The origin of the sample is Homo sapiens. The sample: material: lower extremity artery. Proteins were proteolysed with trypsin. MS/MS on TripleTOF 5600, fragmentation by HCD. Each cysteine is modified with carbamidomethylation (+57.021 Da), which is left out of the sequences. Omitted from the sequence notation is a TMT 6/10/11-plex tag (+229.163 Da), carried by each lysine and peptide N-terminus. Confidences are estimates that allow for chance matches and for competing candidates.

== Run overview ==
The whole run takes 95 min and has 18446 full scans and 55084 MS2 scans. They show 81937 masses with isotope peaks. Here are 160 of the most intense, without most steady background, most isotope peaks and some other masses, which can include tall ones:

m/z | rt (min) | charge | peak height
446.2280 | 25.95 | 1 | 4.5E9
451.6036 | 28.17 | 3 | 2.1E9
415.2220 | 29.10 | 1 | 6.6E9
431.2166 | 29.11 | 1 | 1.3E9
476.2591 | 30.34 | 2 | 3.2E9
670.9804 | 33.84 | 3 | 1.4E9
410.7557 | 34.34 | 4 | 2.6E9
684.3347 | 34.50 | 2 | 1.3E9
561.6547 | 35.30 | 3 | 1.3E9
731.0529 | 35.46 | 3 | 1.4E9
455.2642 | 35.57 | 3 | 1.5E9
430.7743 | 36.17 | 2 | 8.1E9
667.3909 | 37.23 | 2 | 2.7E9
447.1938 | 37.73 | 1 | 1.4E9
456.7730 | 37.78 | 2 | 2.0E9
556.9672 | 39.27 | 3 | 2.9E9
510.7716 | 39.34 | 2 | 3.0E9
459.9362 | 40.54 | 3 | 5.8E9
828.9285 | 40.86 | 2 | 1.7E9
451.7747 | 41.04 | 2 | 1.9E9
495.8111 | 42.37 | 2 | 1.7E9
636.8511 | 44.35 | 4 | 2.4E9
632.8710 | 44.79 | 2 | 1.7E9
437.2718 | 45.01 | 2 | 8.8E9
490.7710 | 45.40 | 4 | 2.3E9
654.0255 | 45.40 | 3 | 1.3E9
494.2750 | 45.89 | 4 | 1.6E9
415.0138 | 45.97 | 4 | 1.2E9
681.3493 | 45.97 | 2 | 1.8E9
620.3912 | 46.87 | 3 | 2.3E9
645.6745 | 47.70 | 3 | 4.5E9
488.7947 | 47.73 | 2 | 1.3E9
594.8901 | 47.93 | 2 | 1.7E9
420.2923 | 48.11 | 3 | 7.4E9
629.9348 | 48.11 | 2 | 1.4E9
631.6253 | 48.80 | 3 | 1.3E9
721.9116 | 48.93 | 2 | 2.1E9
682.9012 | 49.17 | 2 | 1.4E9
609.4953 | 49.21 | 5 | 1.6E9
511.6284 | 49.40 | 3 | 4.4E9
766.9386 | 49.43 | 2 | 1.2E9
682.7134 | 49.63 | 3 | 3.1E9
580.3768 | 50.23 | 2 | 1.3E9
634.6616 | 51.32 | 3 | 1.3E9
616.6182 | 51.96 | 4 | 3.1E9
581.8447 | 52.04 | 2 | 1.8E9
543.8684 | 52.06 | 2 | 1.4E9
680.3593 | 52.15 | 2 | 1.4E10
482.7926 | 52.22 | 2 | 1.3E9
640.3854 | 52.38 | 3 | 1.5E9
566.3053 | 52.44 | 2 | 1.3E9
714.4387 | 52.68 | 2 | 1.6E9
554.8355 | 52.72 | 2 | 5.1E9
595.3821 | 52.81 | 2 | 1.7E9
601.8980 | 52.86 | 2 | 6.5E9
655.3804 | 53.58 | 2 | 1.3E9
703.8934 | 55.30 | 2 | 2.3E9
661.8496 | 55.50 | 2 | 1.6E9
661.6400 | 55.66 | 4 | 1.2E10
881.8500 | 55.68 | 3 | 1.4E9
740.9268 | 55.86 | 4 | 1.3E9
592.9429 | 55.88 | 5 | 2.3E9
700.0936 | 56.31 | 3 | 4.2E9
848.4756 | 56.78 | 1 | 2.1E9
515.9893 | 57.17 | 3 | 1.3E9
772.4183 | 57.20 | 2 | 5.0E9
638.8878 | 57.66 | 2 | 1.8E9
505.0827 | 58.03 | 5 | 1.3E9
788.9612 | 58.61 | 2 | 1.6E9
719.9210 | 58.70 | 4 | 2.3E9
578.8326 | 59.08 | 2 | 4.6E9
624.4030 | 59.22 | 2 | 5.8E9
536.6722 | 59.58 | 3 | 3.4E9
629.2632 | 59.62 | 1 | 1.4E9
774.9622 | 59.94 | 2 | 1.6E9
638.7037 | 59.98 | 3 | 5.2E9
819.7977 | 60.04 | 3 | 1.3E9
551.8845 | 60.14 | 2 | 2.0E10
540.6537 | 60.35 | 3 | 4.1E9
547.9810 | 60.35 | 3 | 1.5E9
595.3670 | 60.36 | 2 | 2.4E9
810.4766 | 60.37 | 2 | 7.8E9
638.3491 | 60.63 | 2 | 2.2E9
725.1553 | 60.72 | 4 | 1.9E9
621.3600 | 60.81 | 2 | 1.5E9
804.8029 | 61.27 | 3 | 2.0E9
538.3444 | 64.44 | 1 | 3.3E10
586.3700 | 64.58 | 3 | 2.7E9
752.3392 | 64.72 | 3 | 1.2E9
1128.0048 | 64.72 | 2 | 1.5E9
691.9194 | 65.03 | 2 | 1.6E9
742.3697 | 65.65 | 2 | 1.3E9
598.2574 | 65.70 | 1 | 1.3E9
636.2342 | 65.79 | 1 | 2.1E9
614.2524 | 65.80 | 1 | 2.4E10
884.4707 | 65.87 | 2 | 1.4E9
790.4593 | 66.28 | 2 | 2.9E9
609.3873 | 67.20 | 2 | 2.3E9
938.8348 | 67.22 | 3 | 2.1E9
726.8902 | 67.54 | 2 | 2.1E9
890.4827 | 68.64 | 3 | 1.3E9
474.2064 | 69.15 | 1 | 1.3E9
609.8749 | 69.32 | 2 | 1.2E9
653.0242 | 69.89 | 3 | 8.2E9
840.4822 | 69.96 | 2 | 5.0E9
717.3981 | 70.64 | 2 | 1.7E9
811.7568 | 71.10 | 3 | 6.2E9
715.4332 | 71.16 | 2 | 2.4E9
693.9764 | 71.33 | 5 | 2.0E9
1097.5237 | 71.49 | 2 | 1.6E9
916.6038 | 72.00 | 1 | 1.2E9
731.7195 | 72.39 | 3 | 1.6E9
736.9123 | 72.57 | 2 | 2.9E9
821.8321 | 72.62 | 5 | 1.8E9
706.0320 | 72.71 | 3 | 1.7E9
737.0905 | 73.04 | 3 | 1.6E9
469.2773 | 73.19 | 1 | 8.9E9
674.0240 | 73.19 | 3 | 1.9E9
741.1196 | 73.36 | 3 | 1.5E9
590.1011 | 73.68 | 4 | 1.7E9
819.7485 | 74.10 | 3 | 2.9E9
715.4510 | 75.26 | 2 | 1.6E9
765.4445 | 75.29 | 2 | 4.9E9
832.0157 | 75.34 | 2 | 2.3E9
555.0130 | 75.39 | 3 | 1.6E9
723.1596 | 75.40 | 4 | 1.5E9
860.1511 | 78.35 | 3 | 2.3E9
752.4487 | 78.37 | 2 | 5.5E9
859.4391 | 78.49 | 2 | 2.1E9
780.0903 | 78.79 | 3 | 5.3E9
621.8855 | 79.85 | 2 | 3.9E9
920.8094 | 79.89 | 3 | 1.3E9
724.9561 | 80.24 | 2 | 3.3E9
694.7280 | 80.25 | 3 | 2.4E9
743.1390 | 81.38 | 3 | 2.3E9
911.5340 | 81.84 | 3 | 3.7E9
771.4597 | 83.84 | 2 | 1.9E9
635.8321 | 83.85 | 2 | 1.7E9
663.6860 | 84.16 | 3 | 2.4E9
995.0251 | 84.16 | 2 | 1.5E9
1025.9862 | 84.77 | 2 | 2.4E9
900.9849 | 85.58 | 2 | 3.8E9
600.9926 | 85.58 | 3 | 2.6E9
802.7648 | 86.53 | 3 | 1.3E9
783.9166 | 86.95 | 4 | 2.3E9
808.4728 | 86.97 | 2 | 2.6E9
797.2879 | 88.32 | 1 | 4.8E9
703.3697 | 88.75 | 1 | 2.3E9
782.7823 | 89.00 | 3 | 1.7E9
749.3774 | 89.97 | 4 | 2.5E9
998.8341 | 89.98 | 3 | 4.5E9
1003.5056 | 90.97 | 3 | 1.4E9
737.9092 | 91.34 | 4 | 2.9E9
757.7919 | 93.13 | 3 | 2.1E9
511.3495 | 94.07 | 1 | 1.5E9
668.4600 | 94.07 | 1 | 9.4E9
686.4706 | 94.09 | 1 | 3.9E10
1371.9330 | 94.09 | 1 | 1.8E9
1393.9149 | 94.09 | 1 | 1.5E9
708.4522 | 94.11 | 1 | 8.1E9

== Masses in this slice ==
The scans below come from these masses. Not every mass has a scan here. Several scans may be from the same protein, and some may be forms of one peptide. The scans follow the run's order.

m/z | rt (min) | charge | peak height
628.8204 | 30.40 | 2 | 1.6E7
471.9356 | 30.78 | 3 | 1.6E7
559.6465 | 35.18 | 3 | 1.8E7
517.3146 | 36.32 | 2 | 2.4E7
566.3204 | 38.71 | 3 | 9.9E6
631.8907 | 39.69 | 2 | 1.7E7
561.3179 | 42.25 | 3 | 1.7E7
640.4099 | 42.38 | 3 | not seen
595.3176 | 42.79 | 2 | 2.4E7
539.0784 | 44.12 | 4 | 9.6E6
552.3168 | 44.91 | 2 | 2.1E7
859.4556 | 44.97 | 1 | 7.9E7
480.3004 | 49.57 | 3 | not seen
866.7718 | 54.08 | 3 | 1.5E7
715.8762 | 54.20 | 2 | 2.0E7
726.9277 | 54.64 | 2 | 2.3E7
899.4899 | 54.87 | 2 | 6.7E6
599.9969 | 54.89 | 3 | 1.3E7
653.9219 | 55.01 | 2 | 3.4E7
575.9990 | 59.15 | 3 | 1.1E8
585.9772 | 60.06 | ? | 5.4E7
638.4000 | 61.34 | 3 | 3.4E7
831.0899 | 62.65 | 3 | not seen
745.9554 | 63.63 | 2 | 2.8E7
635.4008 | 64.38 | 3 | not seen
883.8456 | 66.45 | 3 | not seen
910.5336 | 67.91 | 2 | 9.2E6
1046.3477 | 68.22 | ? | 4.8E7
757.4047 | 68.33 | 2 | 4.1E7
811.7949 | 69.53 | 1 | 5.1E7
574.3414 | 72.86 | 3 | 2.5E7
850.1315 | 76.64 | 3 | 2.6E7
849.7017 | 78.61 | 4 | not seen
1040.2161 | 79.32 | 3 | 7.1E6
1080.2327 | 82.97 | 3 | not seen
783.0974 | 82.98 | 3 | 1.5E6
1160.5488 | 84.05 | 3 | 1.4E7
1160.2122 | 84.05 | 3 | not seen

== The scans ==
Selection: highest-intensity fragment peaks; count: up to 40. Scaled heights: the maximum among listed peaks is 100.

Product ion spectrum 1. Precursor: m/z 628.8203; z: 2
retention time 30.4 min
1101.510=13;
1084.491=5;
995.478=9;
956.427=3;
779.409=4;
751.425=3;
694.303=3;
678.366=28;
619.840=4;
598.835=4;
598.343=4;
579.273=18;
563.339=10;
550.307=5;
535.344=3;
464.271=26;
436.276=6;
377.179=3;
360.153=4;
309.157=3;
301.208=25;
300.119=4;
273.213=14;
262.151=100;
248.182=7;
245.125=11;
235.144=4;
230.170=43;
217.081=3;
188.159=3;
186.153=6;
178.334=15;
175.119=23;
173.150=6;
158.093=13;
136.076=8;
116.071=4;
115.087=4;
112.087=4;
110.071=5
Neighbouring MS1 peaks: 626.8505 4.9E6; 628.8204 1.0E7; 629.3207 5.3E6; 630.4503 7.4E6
What it could be:
1) AYVDTTDSR: secure, 99%
Matched peaks: y1 = 175.119, y2 = 262.151, y3 = 377.179, y5 = 579.273, y6 = 694.303, y8 = 956.427, b1 = 301.208, b2 = 464.271, b3 = 563.339, b4 = 678.366, b5 = 779.409, y1-NH3 = 158.093, y2-NH3 = 245.125, y3-NH3 = 360.153, a1 = 273.213, a2 = 436.276, a3 = 535.344, internal DT = 217.081, imm(R-NH3) = 112.087, imm(Y) = 136.076, tag ion = 230.170

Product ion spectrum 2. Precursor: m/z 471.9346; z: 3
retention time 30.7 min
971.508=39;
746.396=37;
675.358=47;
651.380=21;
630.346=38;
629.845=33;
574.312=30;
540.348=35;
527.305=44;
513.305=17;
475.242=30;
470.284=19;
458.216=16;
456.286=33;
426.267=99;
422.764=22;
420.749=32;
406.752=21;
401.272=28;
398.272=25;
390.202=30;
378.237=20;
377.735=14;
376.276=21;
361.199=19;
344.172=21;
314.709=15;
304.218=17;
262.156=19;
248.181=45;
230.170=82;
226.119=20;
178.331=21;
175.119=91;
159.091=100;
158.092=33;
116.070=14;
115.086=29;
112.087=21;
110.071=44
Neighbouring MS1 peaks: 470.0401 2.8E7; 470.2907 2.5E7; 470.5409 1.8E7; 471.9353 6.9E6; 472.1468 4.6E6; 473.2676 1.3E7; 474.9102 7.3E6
What it could be:
1) GRPQATVNWR: secure, 99%
Matched peaks: y1 = 175.119, y2 = 361.199, y3 = 475.242, y4 = 574.312, y5 = 675.358, y6 = 746.396, y8 = 971.508, b3 = 540.348, b6^2+ = 420.749, b7^2+ = 470.284, b8^2+ = 527.305, y1-NH3 = 158.092, y2-NH3 = 344.172, y3-NH3 = 458.216, b2-NH3 = 426.267, b4-NH3 = 651.380, internal PQ = 226.119, imm(R-NH3) = 112.087, imm(W) = 159.091, tag ion = 230.170

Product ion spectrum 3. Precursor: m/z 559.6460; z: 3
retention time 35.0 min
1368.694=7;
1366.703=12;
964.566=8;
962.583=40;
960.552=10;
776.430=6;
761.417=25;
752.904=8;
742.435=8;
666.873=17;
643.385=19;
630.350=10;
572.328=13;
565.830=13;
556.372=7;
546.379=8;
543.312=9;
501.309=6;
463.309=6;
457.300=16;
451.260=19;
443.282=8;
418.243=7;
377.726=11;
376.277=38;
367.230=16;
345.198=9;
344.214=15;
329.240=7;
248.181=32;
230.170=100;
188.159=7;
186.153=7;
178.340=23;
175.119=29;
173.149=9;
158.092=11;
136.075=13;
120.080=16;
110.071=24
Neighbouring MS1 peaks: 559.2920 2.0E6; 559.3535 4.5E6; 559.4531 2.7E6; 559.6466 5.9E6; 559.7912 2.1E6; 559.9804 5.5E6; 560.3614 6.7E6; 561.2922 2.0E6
What it could be:
1) DGKELEETAAR: secure, 99%
Matched peaks: y1 = 175.119, y4 = 418.243, y10^2+ = 666.873, b1 = 345.198, b5^2+ = 501.309, b6^2+ = 565.830, b7^2+ = 630.350, y1-NH3 = 158.092, tag ion = 230.170

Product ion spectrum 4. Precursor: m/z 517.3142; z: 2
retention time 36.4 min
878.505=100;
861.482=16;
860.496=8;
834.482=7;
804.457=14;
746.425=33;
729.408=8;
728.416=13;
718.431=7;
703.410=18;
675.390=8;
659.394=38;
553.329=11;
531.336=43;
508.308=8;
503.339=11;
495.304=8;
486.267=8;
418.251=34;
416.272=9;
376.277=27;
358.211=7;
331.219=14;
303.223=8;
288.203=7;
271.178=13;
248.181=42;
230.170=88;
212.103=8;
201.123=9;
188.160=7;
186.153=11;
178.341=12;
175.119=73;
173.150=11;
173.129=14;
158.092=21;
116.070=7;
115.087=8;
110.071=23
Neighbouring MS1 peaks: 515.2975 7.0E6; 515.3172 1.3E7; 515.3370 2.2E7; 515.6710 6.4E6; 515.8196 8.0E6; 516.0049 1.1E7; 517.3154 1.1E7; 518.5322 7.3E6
What it could be:
1) TSIQSLR: secure, 99%
Matched peaks: y1 = 175.119, y2 = 288.203, y6 = 703.410, b1 = 331.219, b2 = 418.251, b3 = 531.336, b4 = 659.394, b5 = 746.425, y1-NH3 = 158.092, y2-NH3 = 271.178, y3-NH3 = 358.211, y4-NH3 = 486.267, b5-H2O = 728.416, a1 = 303.223, a3 = 503.339, a5 = 718.431, prec-H2O^2+ = 508.308, internal SI-CO = 173.129, internal SI = 201.123, tag ion = 230.170

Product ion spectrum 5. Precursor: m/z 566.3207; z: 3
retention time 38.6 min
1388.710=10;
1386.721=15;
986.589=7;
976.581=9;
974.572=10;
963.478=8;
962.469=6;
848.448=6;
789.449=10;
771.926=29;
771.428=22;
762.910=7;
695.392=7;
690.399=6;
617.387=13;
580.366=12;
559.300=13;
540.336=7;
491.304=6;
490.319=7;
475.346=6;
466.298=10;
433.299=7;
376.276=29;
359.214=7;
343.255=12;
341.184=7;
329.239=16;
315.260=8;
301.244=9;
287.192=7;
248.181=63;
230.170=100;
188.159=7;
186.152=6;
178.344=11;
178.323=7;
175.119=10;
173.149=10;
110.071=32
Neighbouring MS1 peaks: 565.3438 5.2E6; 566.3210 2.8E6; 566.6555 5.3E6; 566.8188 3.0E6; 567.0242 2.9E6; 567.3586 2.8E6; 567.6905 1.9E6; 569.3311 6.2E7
What it could be:
1) EGNKDDFGK: probable, 90%
Matched peaks: y1 = 376.276, y2 = 433.299, y3 = 580.366, y4 = 695.392, b1 = 359.214, b6^2+ = 559.300, tag ion = 230.170

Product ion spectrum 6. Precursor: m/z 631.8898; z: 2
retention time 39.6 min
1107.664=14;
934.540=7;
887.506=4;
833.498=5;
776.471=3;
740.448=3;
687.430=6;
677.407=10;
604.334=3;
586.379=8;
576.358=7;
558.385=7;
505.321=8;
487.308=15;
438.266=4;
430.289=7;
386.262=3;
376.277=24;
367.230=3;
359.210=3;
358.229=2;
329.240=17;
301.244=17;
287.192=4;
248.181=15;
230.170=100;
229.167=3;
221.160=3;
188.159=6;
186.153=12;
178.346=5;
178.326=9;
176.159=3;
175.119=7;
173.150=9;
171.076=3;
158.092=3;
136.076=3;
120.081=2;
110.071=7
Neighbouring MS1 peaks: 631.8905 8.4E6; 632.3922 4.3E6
What it could be:
1) VTGVTAEK: secure, 99%
Matched peaks: y1 = 376.277, y2 = 505.321, y3 = 576.358, y4 = 677.407, y5 = 776.471, y6 = 833.498, y7 = 934.540, b1 = 329.240, b2 = 430.289, b3 = 487.308, b4 = 586.379, b5 = 687.430, b7 = 887.506, b6-H2O = 740.448, a1 = 301.244, a4 = 558.385, tag ion = 230.170

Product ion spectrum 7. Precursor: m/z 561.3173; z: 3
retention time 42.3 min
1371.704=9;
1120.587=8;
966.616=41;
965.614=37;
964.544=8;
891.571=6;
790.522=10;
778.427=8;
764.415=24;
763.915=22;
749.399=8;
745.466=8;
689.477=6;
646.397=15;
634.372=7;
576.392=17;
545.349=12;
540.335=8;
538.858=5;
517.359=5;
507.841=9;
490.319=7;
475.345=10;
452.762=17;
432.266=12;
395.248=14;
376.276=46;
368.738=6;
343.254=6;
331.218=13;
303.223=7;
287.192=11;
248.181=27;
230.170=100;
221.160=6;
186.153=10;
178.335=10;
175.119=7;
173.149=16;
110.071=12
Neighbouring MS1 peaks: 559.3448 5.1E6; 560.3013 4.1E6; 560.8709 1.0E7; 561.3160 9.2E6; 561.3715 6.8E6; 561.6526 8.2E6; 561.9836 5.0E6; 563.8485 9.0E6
What it could be:
1) KSDDTDWK: secure, 99%
Matched peaks: y1 = 376.276, y4 = 778.427, b3^2+ = 395.248, b4^2+ = 452.762, b6 = 1120.587, tag ion = 230.170

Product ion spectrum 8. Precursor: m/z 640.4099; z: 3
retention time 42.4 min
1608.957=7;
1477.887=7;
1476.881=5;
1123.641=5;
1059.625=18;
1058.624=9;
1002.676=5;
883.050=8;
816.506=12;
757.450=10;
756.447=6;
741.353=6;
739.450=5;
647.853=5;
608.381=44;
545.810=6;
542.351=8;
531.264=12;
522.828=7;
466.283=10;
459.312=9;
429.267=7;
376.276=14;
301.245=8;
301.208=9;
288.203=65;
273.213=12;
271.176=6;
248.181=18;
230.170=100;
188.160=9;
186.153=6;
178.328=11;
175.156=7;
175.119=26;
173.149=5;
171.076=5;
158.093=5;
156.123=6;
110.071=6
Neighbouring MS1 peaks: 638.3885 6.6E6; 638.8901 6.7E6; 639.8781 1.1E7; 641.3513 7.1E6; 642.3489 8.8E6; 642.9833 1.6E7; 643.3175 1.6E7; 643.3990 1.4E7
What it could be:
1) VNKKPVYDLR: uncertain, 60%
Matched peaks: y1 = 175.119, y2 = 288.203, b8^2+ = 816.506, y1-NH3 = 158.093, y2-NH3 = 271.176, a1 = 301.245, tag ion = 230.170

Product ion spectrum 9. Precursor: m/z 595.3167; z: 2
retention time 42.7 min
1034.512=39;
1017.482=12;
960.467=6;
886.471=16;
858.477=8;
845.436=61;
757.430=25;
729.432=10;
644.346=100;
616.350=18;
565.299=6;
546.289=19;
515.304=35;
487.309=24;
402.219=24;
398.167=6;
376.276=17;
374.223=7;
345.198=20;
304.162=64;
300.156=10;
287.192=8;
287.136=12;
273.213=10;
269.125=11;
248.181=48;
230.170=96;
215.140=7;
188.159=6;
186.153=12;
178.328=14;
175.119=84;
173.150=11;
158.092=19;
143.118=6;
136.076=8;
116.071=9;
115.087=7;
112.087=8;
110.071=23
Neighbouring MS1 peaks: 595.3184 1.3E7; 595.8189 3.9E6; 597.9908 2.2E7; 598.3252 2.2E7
What it could be:
1) DGIEIEER: secure, 99%
Matched peaks: y1 = 175.119, y2 = 304.162, y4 = 546.289, y7 = 845.436, b1 = 345.198, b2 = 402.219, b3 = 515.304, b4 = 644.346, b5 = 757.430, b6 = 886.471, y1-NH3 = 158.092, y2-NH3 = 287.136, a2 = 374.223, a3 = 487.309, a4 = 616.350, a5 = 729.432, a6 = 858.477, internal GIE = 300.156, imm(R-NH3) = 112.087, tag ion = 230.170

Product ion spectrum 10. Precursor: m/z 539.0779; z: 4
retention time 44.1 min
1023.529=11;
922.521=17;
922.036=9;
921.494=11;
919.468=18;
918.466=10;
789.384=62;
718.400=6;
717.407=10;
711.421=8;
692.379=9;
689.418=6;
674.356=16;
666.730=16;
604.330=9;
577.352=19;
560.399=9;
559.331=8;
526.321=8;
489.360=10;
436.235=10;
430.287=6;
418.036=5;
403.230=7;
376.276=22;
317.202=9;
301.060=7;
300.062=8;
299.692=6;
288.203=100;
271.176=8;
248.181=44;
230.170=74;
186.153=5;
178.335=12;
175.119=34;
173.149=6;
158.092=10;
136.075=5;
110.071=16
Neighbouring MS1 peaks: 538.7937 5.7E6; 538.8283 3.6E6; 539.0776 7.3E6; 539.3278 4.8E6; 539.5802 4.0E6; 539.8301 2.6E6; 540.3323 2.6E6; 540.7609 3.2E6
What it could be:
1) WKKPAYDGGSK: probable, 90%
Matched peaks: y1 = 376.276, y4 = 577.352, y5 = 692.379, y8 = 1023.529, b7^3+ = 526.321, imm(Y) = 136.075, tag ion = 230.170
Probably mixed in: SLEDDIR, 2+, precursor 538.79. Ions: y1 = 175.119, y2 = 288.203, y3 = 403.230, b2 = 430.287, b3 = 559.331, b4 = 674.356, b5 = 789.384

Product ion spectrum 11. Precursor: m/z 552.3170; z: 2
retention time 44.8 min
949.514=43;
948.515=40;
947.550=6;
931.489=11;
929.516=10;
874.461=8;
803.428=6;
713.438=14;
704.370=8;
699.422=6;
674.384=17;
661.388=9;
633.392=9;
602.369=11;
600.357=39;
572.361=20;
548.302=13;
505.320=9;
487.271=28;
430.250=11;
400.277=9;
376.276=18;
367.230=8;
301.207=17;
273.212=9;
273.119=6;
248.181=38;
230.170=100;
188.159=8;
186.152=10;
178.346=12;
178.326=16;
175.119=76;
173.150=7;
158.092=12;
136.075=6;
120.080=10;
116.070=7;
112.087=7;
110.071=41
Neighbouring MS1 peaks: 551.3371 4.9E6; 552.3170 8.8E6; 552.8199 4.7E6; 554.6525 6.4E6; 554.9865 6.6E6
What it could be:
1) AEGILTDR: secure, 99%
Matched peaks: y1 = 175.119, y6 = 674.384, y7 = 803.428, b1 = 301.207, b2 = 430.250, b3 = 487.271, b4 = 600.357, b5 = 713.438, b7 = 929.516, y1-NH3 = 158.092, y2-NH3 = 273.119, a1 = 273.212, a4 = 572.361, imm(R-NH3) = 112.087, tag ion = 230.170

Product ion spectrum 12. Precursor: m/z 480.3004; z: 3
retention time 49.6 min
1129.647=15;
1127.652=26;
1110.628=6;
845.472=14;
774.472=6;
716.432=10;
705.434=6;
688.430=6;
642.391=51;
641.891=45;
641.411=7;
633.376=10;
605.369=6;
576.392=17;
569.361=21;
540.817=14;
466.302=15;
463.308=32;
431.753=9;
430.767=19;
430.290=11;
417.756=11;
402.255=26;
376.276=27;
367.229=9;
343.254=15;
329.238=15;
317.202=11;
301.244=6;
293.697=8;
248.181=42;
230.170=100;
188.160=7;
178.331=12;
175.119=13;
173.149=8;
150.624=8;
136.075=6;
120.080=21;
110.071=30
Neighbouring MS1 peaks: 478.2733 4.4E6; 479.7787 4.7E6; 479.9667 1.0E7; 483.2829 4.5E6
What it could be:
1) VTRFEISK via the M+1 peak: secure, 99%
Matched peaks: y1 = 376.276, y2 = 463.308, y3 = 576.392, y4 = 705.434, b1 = 329.238, b2 = 430.290, b3^2+ = 293.697, b4^2+ = 367.229, b5^2+ = 431.753, b3-NH3 = 569.361, b4-NH3 = 716.432, b5-NH3 = 845.472, a1 = 301.244, imm(F) = 120.080, tag ion = 230.170

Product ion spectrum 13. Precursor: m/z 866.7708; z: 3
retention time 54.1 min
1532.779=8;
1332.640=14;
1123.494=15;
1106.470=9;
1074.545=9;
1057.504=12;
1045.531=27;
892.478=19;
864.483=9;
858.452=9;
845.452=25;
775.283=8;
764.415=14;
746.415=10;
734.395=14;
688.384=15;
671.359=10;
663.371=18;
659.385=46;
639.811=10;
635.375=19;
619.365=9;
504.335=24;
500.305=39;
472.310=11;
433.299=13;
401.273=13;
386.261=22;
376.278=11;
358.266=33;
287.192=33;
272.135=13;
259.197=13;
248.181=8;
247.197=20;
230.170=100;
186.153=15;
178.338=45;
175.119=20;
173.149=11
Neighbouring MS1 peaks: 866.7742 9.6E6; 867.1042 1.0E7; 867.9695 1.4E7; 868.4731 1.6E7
What it could be:
1) GVNYTQLSIDNCDRNDAGK: secure, 99%
Matched peaks: y1 = 376.278, y2 = 433.299, y3 = 504.335, y4 = 619.365, y9^2+ = 639.811, b1 = 287.192, b2 = 386.261, b3 = 500.305, b4 = 663.371, b5 = 764.415, b6 = 892.478, b5-H2O = 746.415, a1 = 259.197, a2 = 358.266, a3 = 472.310, a4 = 635.375, a6 = 864.483, tag ion = 230.170

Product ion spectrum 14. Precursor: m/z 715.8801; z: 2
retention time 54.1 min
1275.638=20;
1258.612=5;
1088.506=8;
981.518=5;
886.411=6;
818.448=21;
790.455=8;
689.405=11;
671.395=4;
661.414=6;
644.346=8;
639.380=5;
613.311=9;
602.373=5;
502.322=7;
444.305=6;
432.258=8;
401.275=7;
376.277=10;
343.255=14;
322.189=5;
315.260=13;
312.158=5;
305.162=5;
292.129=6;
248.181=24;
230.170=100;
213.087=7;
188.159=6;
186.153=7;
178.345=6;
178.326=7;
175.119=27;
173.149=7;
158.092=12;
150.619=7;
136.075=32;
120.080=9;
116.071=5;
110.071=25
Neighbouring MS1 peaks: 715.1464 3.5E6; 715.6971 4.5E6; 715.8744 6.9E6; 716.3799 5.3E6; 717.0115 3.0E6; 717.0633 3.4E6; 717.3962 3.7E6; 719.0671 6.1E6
What it could be:
1) LTTGSEYQFR: secure, 99%
Matched peaks: y1 = 175.119, y2 = 322.189, y4 = 613.311, y7 = 886.411, y9 = 1088.506, b1 = 343.255, b2 = 444.305, b4 = 602.373, b5 = 689.405, b6 = 818.448, b7 = 981.518, y1-NH3 = 158.092, y2-NH3 = 305.162, b5-H2O = 671.395, a1 = 315.260, a5 = 661.414, a6 = 790.455, imm(F) = 120.080, imm(Y) = 136.075, tag ion = 230.170

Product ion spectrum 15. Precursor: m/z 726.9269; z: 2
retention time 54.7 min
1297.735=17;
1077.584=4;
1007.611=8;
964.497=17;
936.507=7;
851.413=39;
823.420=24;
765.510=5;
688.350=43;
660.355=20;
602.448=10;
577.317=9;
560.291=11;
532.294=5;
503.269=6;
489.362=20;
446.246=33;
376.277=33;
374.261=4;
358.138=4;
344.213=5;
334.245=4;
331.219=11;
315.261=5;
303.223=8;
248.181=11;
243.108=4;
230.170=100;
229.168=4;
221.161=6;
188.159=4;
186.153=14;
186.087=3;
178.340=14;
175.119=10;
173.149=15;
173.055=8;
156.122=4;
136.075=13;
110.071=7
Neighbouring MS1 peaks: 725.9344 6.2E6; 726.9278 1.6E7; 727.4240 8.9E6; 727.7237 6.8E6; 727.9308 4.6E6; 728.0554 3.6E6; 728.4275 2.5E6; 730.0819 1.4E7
What it could be:
1) TDGGQYILK: secure, 99%
Matched peaks: y1 = 376.277, y2 = 489.362, y3 = 602.448, y4 = 765.510, y7 = 1007.611, b1 = 331.219, b2 = 446.246, b3 = 503.269, b4 = 560.291, b5 = 688.350, b6 = 851.413, b7 = 964.497, b8 = 1077.584, a1 = 303.223, a4 = 532.294, a5 = 660.355, a6 = 823.420, a7 = 936.507, internal DG = 173.055, internal GQ = 186.087, internal GGQ = 243.108, internal DGGQ = 358.138, imm(Y) = 136.075, tag ion = 230.170

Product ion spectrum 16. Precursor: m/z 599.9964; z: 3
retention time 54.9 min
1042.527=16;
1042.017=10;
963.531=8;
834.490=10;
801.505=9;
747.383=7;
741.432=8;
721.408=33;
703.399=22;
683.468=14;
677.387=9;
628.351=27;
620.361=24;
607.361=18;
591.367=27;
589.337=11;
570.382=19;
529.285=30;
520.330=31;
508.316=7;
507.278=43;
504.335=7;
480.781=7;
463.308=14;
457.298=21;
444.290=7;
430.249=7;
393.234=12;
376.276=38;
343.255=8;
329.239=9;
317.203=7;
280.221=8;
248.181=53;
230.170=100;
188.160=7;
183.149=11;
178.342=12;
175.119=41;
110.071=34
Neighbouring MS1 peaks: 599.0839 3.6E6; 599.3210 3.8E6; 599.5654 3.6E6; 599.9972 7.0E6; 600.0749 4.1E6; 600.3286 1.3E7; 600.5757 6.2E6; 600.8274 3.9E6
What it could be:
1) YNLTLENNSGSK: secure, 99%
Matched peaks: y1 = 376.276, y2 = 463.308, y3 = 520.330, y4 = 607.361, b1 = 393.234, b2 = 507.278, b3 = 620.361, b4 = 721.408, b5 = 834.490, b6 = 963.531, b4-H2O = 703.399, tag ion = 230.170

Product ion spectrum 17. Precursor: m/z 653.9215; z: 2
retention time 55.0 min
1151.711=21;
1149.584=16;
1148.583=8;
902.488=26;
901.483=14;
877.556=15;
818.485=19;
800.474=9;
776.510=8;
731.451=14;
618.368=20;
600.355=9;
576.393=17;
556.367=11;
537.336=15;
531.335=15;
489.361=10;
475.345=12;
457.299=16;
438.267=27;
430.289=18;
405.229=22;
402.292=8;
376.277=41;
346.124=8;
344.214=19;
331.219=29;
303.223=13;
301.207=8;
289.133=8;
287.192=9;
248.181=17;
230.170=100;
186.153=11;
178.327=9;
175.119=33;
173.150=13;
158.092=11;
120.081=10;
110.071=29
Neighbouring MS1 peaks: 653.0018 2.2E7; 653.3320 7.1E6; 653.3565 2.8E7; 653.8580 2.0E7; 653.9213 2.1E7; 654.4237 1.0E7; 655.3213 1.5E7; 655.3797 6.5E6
What it could be:
1) TVTSLSIK: secure, 99%
Matched peaks: y1 = 376.277, y2 = 489.361, y3 = 576.393, y5 = 776.510, y6 = 877.556, b1 = 331.219, b2 = 430.289, b3 = 531.335, b4 = 618.368, b5 = 731.451, b6 = 818.485, b4-H2O = 600.355, b6-H2O = 800.474, a1 = 303.223, a2 = 402.292, tag ion = 230.170

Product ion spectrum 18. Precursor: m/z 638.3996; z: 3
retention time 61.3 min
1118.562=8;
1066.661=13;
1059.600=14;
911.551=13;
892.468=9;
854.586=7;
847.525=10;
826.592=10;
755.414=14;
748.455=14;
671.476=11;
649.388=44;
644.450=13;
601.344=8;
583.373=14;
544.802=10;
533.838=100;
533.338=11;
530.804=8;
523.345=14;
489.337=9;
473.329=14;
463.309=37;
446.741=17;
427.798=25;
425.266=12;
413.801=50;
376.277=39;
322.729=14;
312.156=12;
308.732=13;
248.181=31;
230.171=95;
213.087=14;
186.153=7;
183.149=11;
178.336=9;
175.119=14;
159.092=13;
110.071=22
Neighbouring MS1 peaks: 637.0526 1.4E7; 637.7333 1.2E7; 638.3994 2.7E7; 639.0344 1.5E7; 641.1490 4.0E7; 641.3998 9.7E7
What it could be:
1) GKPIPDVVWSK: secure, 99%
Matched peaks: y1 = 376.277, y2 = 463.309, y3 = 649.388, y4 = 748.455, y5 = 847.525, y7 = 1059.600, b2 = 644.450, b2^2+ = 322.729, b4 = 854.586, b4^2+ = 427.798, b6 = 1066.661, b6^2+ = 533.838, b7^2+ = 583.373, a4 = 826.592, internal PD = 213.087, internal PDV = 312.156, imm(W) = 159.092, tag ion = 230.171

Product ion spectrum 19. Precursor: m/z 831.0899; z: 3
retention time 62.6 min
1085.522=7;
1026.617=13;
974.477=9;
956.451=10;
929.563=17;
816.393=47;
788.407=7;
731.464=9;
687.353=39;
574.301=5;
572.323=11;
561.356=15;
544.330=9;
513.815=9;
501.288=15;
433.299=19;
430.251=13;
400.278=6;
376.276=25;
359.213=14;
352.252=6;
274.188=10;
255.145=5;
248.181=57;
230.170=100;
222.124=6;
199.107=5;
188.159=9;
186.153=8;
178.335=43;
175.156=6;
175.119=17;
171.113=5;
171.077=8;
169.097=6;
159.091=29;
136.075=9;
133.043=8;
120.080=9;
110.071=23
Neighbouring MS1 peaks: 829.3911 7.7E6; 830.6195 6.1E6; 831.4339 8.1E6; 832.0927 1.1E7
What it could be:
1) EAAADEWTTCTPPTGLQGK: secure, 99%
Matched peaks: y1 = 376.276, y2 = 433.299, y3 = 561.356, y5 = 731.464, y7 = 929.563, y8 = 1026.617, y8^2+ = 513.815, b1 = 359.213, b2 = 430.251, b3 = 501.288, b4 = 572.323, b5 = 687.353, b6 = 816.393, y3-NH3 = 544.330, b8-H2O = 1085.522, internal GL = 171.113, internal TP = 199.107, imm(C(cam)) = 133.043, imm(W) = 159.091, tag ion = 230.170

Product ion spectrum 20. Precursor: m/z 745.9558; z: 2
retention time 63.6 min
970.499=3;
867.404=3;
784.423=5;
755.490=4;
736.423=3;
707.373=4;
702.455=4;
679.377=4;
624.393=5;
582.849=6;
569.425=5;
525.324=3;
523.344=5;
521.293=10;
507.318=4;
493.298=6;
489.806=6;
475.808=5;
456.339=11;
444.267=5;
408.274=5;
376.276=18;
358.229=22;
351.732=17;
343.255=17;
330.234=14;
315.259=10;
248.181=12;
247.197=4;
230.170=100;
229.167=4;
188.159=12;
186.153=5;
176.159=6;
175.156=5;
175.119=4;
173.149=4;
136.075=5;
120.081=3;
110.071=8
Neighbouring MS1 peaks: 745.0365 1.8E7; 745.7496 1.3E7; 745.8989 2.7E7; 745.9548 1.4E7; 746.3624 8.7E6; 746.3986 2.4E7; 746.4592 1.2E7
What it could be:
1) ILIADTQMK: secure, 99%
Matched peaks: y1 = 376.276, y2 = 507.318, y4 = 736.423, b1 = 343.255, b2 = 456.339, b3 = 569.425, b5 = 755.490, a1 = 315.259, tag ion = 230.170
Probably mixed in: QYWCTFK, 2+, precursor 745.90. Ions: b2 = 521.293, y2 = 523.344, y3 = 624.393, b3 = 707.373, y4 = 784.423, b4 = 867.404, y5 = 970.499

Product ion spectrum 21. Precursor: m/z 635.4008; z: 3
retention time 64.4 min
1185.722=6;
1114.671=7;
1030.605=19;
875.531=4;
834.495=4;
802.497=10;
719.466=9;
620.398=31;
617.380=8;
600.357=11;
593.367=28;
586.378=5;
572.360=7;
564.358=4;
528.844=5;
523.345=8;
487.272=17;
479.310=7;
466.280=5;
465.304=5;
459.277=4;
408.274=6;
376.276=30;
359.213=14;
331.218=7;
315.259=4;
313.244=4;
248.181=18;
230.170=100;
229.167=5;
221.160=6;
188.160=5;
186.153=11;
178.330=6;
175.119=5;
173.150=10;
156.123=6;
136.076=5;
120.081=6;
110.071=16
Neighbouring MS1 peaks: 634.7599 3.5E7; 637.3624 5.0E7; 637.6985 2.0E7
What it could be:
1) EQLKIDVPFK: secure, 99%
Matched peaks: y1 = 376.276, y2 = 523.345, y3 = 620.398, y4 = 719.466, y5 = 834.495, b1 = 359.213, b2 = 487.272, b3 = 600.357, b4^2+ = 479.310, b6 = 1185.722, b6^2+ = 593.367, a1 = 331.218, a2 = 459.277, a3 = 572.360, internal KID = 586.378, imm(F) = 120.081, tag ion = 230.170

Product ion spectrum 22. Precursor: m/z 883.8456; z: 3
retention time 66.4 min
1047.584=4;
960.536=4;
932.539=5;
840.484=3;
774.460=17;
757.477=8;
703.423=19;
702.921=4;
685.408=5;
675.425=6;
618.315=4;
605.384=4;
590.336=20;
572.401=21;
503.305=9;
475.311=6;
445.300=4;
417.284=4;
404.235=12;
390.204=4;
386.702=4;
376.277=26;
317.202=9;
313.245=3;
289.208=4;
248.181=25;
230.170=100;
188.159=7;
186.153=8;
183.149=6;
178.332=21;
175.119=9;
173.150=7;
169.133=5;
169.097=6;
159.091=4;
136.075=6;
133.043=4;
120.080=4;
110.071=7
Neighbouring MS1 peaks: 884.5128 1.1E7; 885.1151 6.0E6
What it could be:
1) SSVSLAWSKPIYDGGAPVK: secure, 99%
Matched peaks: y1 = 376.277, y3 = 572.401, y6 = 757.477, b1 = 317.202, b2 = 404.235, b3 = 503.305, b4 = 590.336, b5 = 703.423, b6 = 774.460, b7 = 960.536, b8 = 1047.584, b9^2+ = 702.921, b5-H2O = 685.408, a1 = 289.208, a3 = 475.311, a5 = 675.425, a7 = 932.539, internal AP = 169.097, internal SK = 445.300, imm(Y) = 136.075, imm(W) = 159.091, tag ion = 230.170

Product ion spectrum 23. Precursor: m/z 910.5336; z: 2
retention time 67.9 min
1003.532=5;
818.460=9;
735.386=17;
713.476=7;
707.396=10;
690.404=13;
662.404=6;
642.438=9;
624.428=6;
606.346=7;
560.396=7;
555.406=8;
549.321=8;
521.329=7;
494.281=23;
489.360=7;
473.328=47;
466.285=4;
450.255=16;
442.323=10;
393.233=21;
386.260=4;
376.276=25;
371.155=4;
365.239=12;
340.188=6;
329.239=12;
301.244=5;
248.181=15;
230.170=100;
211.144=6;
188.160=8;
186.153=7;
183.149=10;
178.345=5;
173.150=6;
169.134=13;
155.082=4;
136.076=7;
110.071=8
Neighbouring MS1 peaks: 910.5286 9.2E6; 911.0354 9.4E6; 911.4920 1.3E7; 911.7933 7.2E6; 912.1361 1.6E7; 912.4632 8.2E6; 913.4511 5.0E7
What it could be:
1) YGVGEPLESVAIK: secure, 99%
Matched peaks: y1 = 376.276, y2 = 489.360, y3 = 560.396, b1 = 393.233, b2 = 450.255, b3 = 549.321, b4 = 606.346, b5 = 735.386, y4-NH3 = 642.438, a1 = 365.239, a3 = 521.329, a5 = 707.396, internal EPL = 340.188, imm(Y) = 136.076, tag ion = 230.170

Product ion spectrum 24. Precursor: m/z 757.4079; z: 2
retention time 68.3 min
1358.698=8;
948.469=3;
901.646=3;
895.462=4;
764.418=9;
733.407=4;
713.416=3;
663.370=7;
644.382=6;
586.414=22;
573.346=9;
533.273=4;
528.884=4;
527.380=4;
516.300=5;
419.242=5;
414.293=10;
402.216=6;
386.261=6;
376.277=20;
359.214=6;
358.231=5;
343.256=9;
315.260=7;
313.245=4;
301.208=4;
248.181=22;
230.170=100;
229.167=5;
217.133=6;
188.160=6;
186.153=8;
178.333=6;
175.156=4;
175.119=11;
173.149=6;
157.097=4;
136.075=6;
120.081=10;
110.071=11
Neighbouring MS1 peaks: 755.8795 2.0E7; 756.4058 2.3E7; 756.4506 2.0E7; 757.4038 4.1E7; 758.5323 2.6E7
What it could be:
1) AGASFTMTVPFR: secure, 99%
Matched peaks: y1 = 175.119, y3 = 419.242, b1 = 301.208, b2 = 358.231, b4 = 516.300, b5 = 663.370, b6 = 764.418, b7 = 895.462, y3-NH3 = 402.216, imm(F) = 120.081, tag ion = 230.170

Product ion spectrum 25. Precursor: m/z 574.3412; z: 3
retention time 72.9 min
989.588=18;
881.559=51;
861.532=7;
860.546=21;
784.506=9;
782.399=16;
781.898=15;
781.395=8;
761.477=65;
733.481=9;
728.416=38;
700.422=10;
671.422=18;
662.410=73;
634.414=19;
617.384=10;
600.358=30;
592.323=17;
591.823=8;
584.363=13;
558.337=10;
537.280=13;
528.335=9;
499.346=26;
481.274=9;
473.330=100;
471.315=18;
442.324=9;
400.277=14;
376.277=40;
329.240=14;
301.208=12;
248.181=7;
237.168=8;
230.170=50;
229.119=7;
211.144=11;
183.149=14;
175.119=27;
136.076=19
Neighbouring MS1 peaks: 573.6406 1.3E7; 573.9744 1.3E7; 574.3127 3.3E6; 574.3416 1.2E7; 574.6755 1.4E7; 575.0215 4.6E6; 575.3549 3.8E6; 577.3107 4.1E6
What it could be:
1) VLGYVVEMQPK: secure, 99%
Matched peaks: y1 = 376.277, y2 = 473.330, y2^2+ = 237.168, b1 = 329.240, b2 = 442.324, b3 = 499.346, b4 = 662.410, b5 = 761.477, b6 = 860.546, b7 = 989.588, y3-NH3 = 584.363, a4 = 634.414, a5 = 733.481, internal VE = 229.119, imm(Y) = 136.076, tag ion = 230.170
Probably mixed in: AVAEQIPLLVQGVR, 3+, precursor 574.69. Ions: y1 = 175.119, b2 = 400.277, b3 = 471.315, y5 = 558.337, b4 = 600.358, y6 = 671.422, b5 = 728.416, y7 = 784.506, y8 = 881.559

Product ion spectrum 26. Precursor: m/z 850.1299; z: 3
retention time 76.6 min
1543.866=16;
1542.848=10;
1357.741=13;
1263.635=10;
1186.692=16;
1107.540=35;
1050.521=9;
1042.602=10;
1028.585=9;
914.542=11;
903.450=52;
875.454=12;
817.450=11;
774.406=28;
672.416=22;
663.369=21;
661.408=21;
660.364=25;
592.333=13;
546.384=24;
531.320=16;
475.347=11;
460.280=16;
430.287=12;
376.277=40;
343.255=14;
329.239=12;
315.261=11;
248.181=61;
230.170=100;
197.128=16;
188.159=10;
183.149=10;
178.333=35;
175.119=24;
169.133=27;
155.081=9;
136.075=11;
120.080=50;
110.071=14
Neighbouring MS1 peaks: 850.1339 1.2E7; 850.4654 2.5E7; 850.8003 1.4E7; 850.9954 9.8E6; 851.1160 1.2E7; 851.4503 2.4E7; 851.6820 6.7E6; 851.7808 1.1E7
What it could be:
1) VMAENEFGVGVPVETVDAVK: secure, 99%
Matched peaks: y1 = 376.277, y2 = 475.347, y3 = 546.384, y4 = 661.408, y9 = 1186.692, b1 = 329.239, b2 = 460.280, b3 = 531.320, b4 = 660.364, b5 = 774.406, b6 = 903.450, b7 = 1050.521, b8 = 1107.540, b10 = 1263.635, a6 = 875.454, internal VP-CO = 169.133, internal VP = 197.128, imm(F) = 120.080, tag ion = 230.170
Probably mixed in: LSLEIEQLELQR, 2+, precursor 850.49. Ions: y1 = 175.119, b2 = 430.287, b4 = 672.416, b6 = 914.542, y8 = 1028.585, b7 = 1042.602, y11 = 1357.741

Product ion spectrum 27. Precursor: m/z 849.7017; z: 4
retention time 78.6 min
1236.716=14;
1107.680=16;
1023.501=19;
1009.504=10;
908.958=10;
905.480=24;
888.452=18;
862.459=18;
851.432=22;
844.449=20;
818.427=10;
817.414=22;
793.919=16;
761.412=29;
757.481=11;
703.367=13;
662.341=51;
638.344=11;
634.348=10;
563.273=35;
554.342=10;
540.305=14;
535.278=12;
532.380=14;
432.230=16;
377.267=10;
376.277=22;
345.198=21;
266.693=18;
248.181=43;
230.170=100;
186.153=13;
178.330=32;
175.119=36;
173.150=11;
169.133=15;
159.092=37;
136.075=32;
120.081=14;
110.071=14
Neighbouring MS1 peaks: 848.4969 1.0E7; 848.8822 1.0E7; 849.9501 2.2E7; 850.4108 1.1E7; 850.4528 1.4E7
What it could be:
1) DSMVVTWARPVDDGGTEIEGYILEKR via the M+1 peak: secure, 99%
Matched peaks: y1 = 175.119, y2 = 532.380, y2^2+ = 266.693, y7 = 1107.680, y7^2+ = 554.342, y8 = 1236.716, b1 = 345.198, b2 = 432.230, b3 = 563.273, b4 = 662.341, b5 = 761.412, b6 = 862.459, b9^2+ = 638.344, b12^2+ = 793.919, b13^2+ = 851.432, b17^2+ = 1023.501, y4-NH3 = 757.481, b6-H2O = 844.449, a3 = 535.278, a4 = 634.348, imm(Y) = 136.075, imm(W) = 159.092, tag ion = 230.170

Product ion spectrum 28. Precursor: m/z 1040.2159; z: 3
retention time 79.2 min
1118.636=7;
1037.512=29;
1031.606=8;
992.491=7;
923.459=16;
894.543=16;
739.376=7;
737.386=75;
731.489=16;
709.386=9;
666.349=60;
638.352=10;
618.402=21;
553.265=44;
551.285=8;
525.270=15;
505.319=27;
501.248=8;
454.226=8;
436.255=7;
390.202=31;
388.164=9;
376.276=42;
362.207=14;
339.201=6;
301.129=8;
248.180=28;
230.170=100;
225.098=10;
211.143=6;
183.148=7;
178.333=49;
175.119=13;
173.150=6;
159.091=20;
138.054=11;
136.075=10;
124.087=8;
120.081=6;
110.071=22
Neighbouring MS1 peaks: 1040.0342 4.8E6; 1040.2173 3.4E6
What it could be:
1) CYLAWNPPLQDGGANISHYIIEK via the M+1 peak: secure, 98%
Matched peaks: y1 = 376.276, y2 = 505.319, y3 = 618.402, y4 = 731.489, y5 = 894.543, y6 = 1031.606, y7 = 1118.636, b1 = 390.202, b2 = 553.265, b3 = 666.349, b4 = 737.386, b5 = 923.459, b6 = 1037.512, a1 = 362.207, a2 = 525.270, a3 = 638.352, a4 = 709.386, internal PL-CO = 183.148, internal PL = 211.143, internal SH = 225.098, internal WN = 301.129, internal PLQ = 339.201, internal SHY = 388.164, internal PPLQ = 436.255, internal PLQD = 454.226, internal ISHY = 501.248, internal PPLQD = 551.285, imm(H) = 110.071, imm(Y) = 136.075, imm(W) = 159.091, tag ion = 230.170

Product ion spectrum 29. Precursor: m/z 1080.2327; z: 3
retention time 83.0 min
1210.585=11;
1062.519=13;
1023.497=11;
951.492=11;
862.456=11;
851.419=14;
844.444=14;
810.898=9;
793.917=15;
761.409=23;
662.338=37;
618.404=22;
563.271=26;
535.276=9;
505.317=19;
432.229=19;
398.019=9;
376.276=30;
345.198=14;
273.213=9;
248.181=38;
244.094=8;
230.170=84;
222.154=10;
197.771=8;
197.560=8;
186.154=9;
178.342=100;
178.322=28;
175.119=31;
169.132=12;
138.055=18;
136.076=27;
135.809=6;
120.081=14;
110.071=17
What it could be:
1) DSMVVTWARPVDDGGTEIEGYILEK: secure, 99%
Matched peaks: y1 = 376.276, y2 = 505.317, y3 = 618.404, b1 = 345.198, b2 = 432.229, b3 = 563.271, b4 = 662.338, b5 = 761.409, b6 = 862.456, b12^2+ = 793.917, b17^2+ = 1023.497, b6-H2O = 844.444, a3 = 535.276, imm(Y) = 136.076, tag ion = 230.170

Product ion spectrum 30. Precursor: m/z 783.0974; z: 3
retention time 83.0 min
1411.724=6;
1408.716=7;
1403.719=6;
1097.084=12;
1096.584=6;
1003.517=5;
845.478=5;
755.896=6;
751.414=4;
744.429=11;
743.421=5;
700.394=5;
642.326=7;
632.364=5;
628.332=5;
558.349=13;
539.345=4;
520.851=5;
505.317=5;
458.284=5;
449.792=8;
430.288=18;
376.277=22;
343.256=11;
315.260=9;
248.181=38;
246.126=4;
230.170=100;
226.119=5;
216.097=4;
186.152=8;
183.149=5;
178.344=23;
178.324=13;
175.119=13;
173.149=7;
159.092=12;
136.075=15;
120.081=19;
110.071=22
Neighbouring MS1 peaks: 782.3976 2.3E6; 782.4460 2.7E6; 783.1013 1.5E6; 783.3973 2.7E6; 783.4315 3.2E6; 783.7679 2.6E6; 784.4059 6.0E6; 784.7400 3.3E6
What it could be:
1) LSWTQVSTEVQALNYK and a sodium ion in place of a proton (+21.982 Da), position not fixed by the fragments: uncertain, 40%
Matched peaks: y1 = 376.277, y2 = 539.345, b1 = 343.256, b2 = 430.288, b5 = 845.478, a1 = 315.260, imm(Y) = 136.075, imm(W) = 159.092, tag ion = 230.170

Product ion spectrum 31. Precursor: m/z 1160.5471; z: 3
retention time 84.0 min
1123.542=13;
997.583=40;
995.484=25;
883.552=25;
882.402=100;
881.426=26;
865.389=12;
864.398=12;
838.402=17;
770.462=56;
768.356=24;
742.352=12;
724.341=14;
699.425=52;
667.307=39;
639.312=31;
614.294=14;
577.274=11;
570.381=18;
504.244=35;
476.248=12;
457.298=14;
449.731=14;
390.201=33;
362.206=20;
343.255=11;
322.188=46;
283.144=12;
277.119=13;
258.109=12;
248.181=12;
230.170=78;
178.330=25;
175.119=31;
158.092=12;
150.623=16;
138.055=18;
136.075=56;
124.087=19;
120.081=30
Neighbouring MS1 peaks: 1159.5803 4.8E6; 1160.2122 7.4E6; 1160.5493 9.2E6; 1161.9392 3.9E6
What it could be:
1) CNYTNIQETYFEVTELTEDQRYEFR via the M+2 peak: probable, 90%
Matched peaks: y1 = 175.119, y2 = 322.188, y4 = 614.294, y6^2+ = 449.731, b1 = 390.201, b2 = 504.244, b3 = 667.307, b4 = 768.356, b5 = 882.402, b6 = 995.484, b7 = 1123.542, y1-NH3 = 158.092, y6-NH3 = 881.426, a1 = 362.206, a2 = 476.248, a3 = 639.312, internal QE = 258.109, internal FE = 277.119, internal QRYE = 577.274, imm(F) = 120.081, imm(Y) = 136.075, tag ion = 230.170

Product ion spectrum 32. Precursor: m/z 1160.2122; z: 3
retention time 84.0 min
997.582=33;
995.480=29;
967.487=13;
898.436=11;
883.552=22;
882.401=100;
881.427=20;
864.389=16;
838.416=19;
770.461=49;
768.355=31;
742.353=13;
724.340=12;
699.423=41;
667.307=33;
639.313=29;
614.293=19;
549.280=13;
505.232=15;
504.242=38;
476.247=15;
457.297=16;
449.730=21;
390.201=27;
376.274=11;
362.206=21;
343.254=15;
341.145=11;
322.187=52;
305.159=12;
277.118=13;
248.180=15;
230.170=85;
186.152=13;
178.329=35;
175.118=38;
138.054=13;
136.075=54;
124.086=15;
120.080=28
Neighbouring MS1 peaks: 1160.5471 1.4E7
What it could be:
1) CNYTNIQETYFEVTELTEDQRYEFR via the M+1 peak: probable, 90%
Matched peaks: y1 = 175.118, y2 = 322.187, y4 = 614.293, y6^2+ = 449.730, b1 = 390.201, b2 = 504.242, b3 = 667.307, b4 = 768.355, b5 = 882.401, b6 = 995.480, y2-NH3 = 305.159, y6-NH3 = 881.427, b5-H2O = 864.389, a1 = 362.206, a2 = 476.247, a3 = 639.313, a6 = 967.487, internal FE = 277.118, imm(F) = 120.080, imm(Y) = 136.075, tag ion = 230.170

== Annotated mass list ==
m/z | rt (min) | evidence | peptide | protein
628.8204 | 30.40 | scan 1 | AYVDTTDSR | TTN
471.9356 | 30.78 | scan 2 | GRPQATVNWR | TTN
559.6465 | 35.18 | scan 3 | DGKELEETAAR | TTN
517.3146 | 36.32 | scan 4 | TSIQSLR | TTN (or a close relative)
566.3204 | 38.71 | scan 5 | EGNKDDFGK | TTN
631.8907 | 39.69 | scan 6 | VTGVTAEK | TTN
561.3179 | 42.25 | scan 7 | KSDDTDWK | TTN
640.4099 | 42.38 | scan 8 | VNKKPVYDLR (uncertain) | TTN, if the peptide is right
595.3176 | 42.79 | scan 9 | DGIEIEER | TTN
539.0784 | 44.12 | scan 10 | WKKPAYDGGSK | TTN
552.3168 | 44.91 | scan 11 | AEGILTDR | TTN
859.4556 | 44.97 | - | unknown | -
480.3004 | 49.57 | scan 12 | VTRFEISK via the M+1 peak | TTN
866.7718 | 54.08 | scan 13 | GVNYTQLSIDNCDRNDAGK | TTN
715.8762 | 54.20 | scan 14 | LTTGSEYQFR | TTN
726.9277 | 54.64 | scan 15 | TDGGQYILK | TTN
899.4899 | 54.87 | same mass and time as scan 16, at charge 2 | YNLTLENNSGSK | TTN
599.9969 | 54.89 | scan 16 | YNLTLENNSGSK | TTN
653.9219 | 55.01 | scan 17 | TVTSLSIK | TTN
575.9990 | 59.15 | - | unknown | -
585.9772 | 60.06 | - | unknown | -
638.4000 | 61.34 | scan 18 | GKPIPDVVWSK | TTN
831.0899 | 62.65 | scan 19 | EAAADEWTTCTPPTGLQGK | TTN
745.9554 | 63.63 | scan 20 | ILIADTQMK | TTN
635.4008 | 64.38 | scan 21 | EQLKIDVPFK | TTN
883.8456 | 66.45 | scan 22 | SSVSLAWSKPIYDGGAPVK | TTN
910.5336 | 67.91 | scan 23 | YGVGEPLESVAIK | TTN
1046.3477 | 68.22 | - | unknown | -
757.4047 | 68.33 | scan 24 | AGASFTMTVPFR | TTN
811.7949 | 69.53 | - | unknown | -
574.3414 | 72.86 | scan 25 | VLGYVVEMQPK | TTN
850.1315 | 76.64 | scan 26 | VMAENEFGVGVPVETVDAVK | TTN
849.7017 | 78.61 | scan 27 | DSMVVTWARPVDDGGTEIEGYILEKR via the M+1 peak | TTN
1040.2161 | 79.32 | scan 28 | CYLAWNPPLQDGGANISHYIIEK via the M+1 peak | TTN
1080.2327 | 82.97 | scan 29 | DSMVVTWARPVDDGGTEIEGYILEK | TTN
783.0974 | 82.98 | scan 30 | LSWTQVSTEVQALNYK with a sodium ion in place of a proton (+21.982 Da); the site is not settled (only a guess) | TTN, if the peptide is right
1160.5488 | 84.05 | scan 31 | CNYTNIQETYFEVTELTEDQRYEFR via the M+2 peak | TTN
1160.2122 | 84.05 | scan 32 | CNYTNIQETYFEVTELTEDQRYEFR via the M+1 peak | TTN

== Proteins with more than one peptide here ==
- Scans 1, 2, 3, 4, 5, 6, 7, 9, 10, 11, 12, 13, 14, 15, 16, 17, 18, 19, 20, 21, 22, 23, 24, 25, 26, 27, 28, 29, 31 and 32: 29 peptides of Titin (TTN, Q8WZ42). These scans cover residues 24904-24911, 25001-25019, 25116-25135, 25171-25181, 25300-25308, 25550-25560, 25660-25681, 25701-25709, 25738-25768, 25843-25868, 25944-25962, 25970-25988, 26071-26078, 26103-26114, 26337-26356, 26375-26382, 26478-26487, 26566-26574, 26661-26685, 26753-26760, 26890-26902, 27051-27065, 27127-27138 and 27158-27166 of its 34350 residues. 1 of the peptides could also come from a close relative. Scans 8 and 30 may belong here too.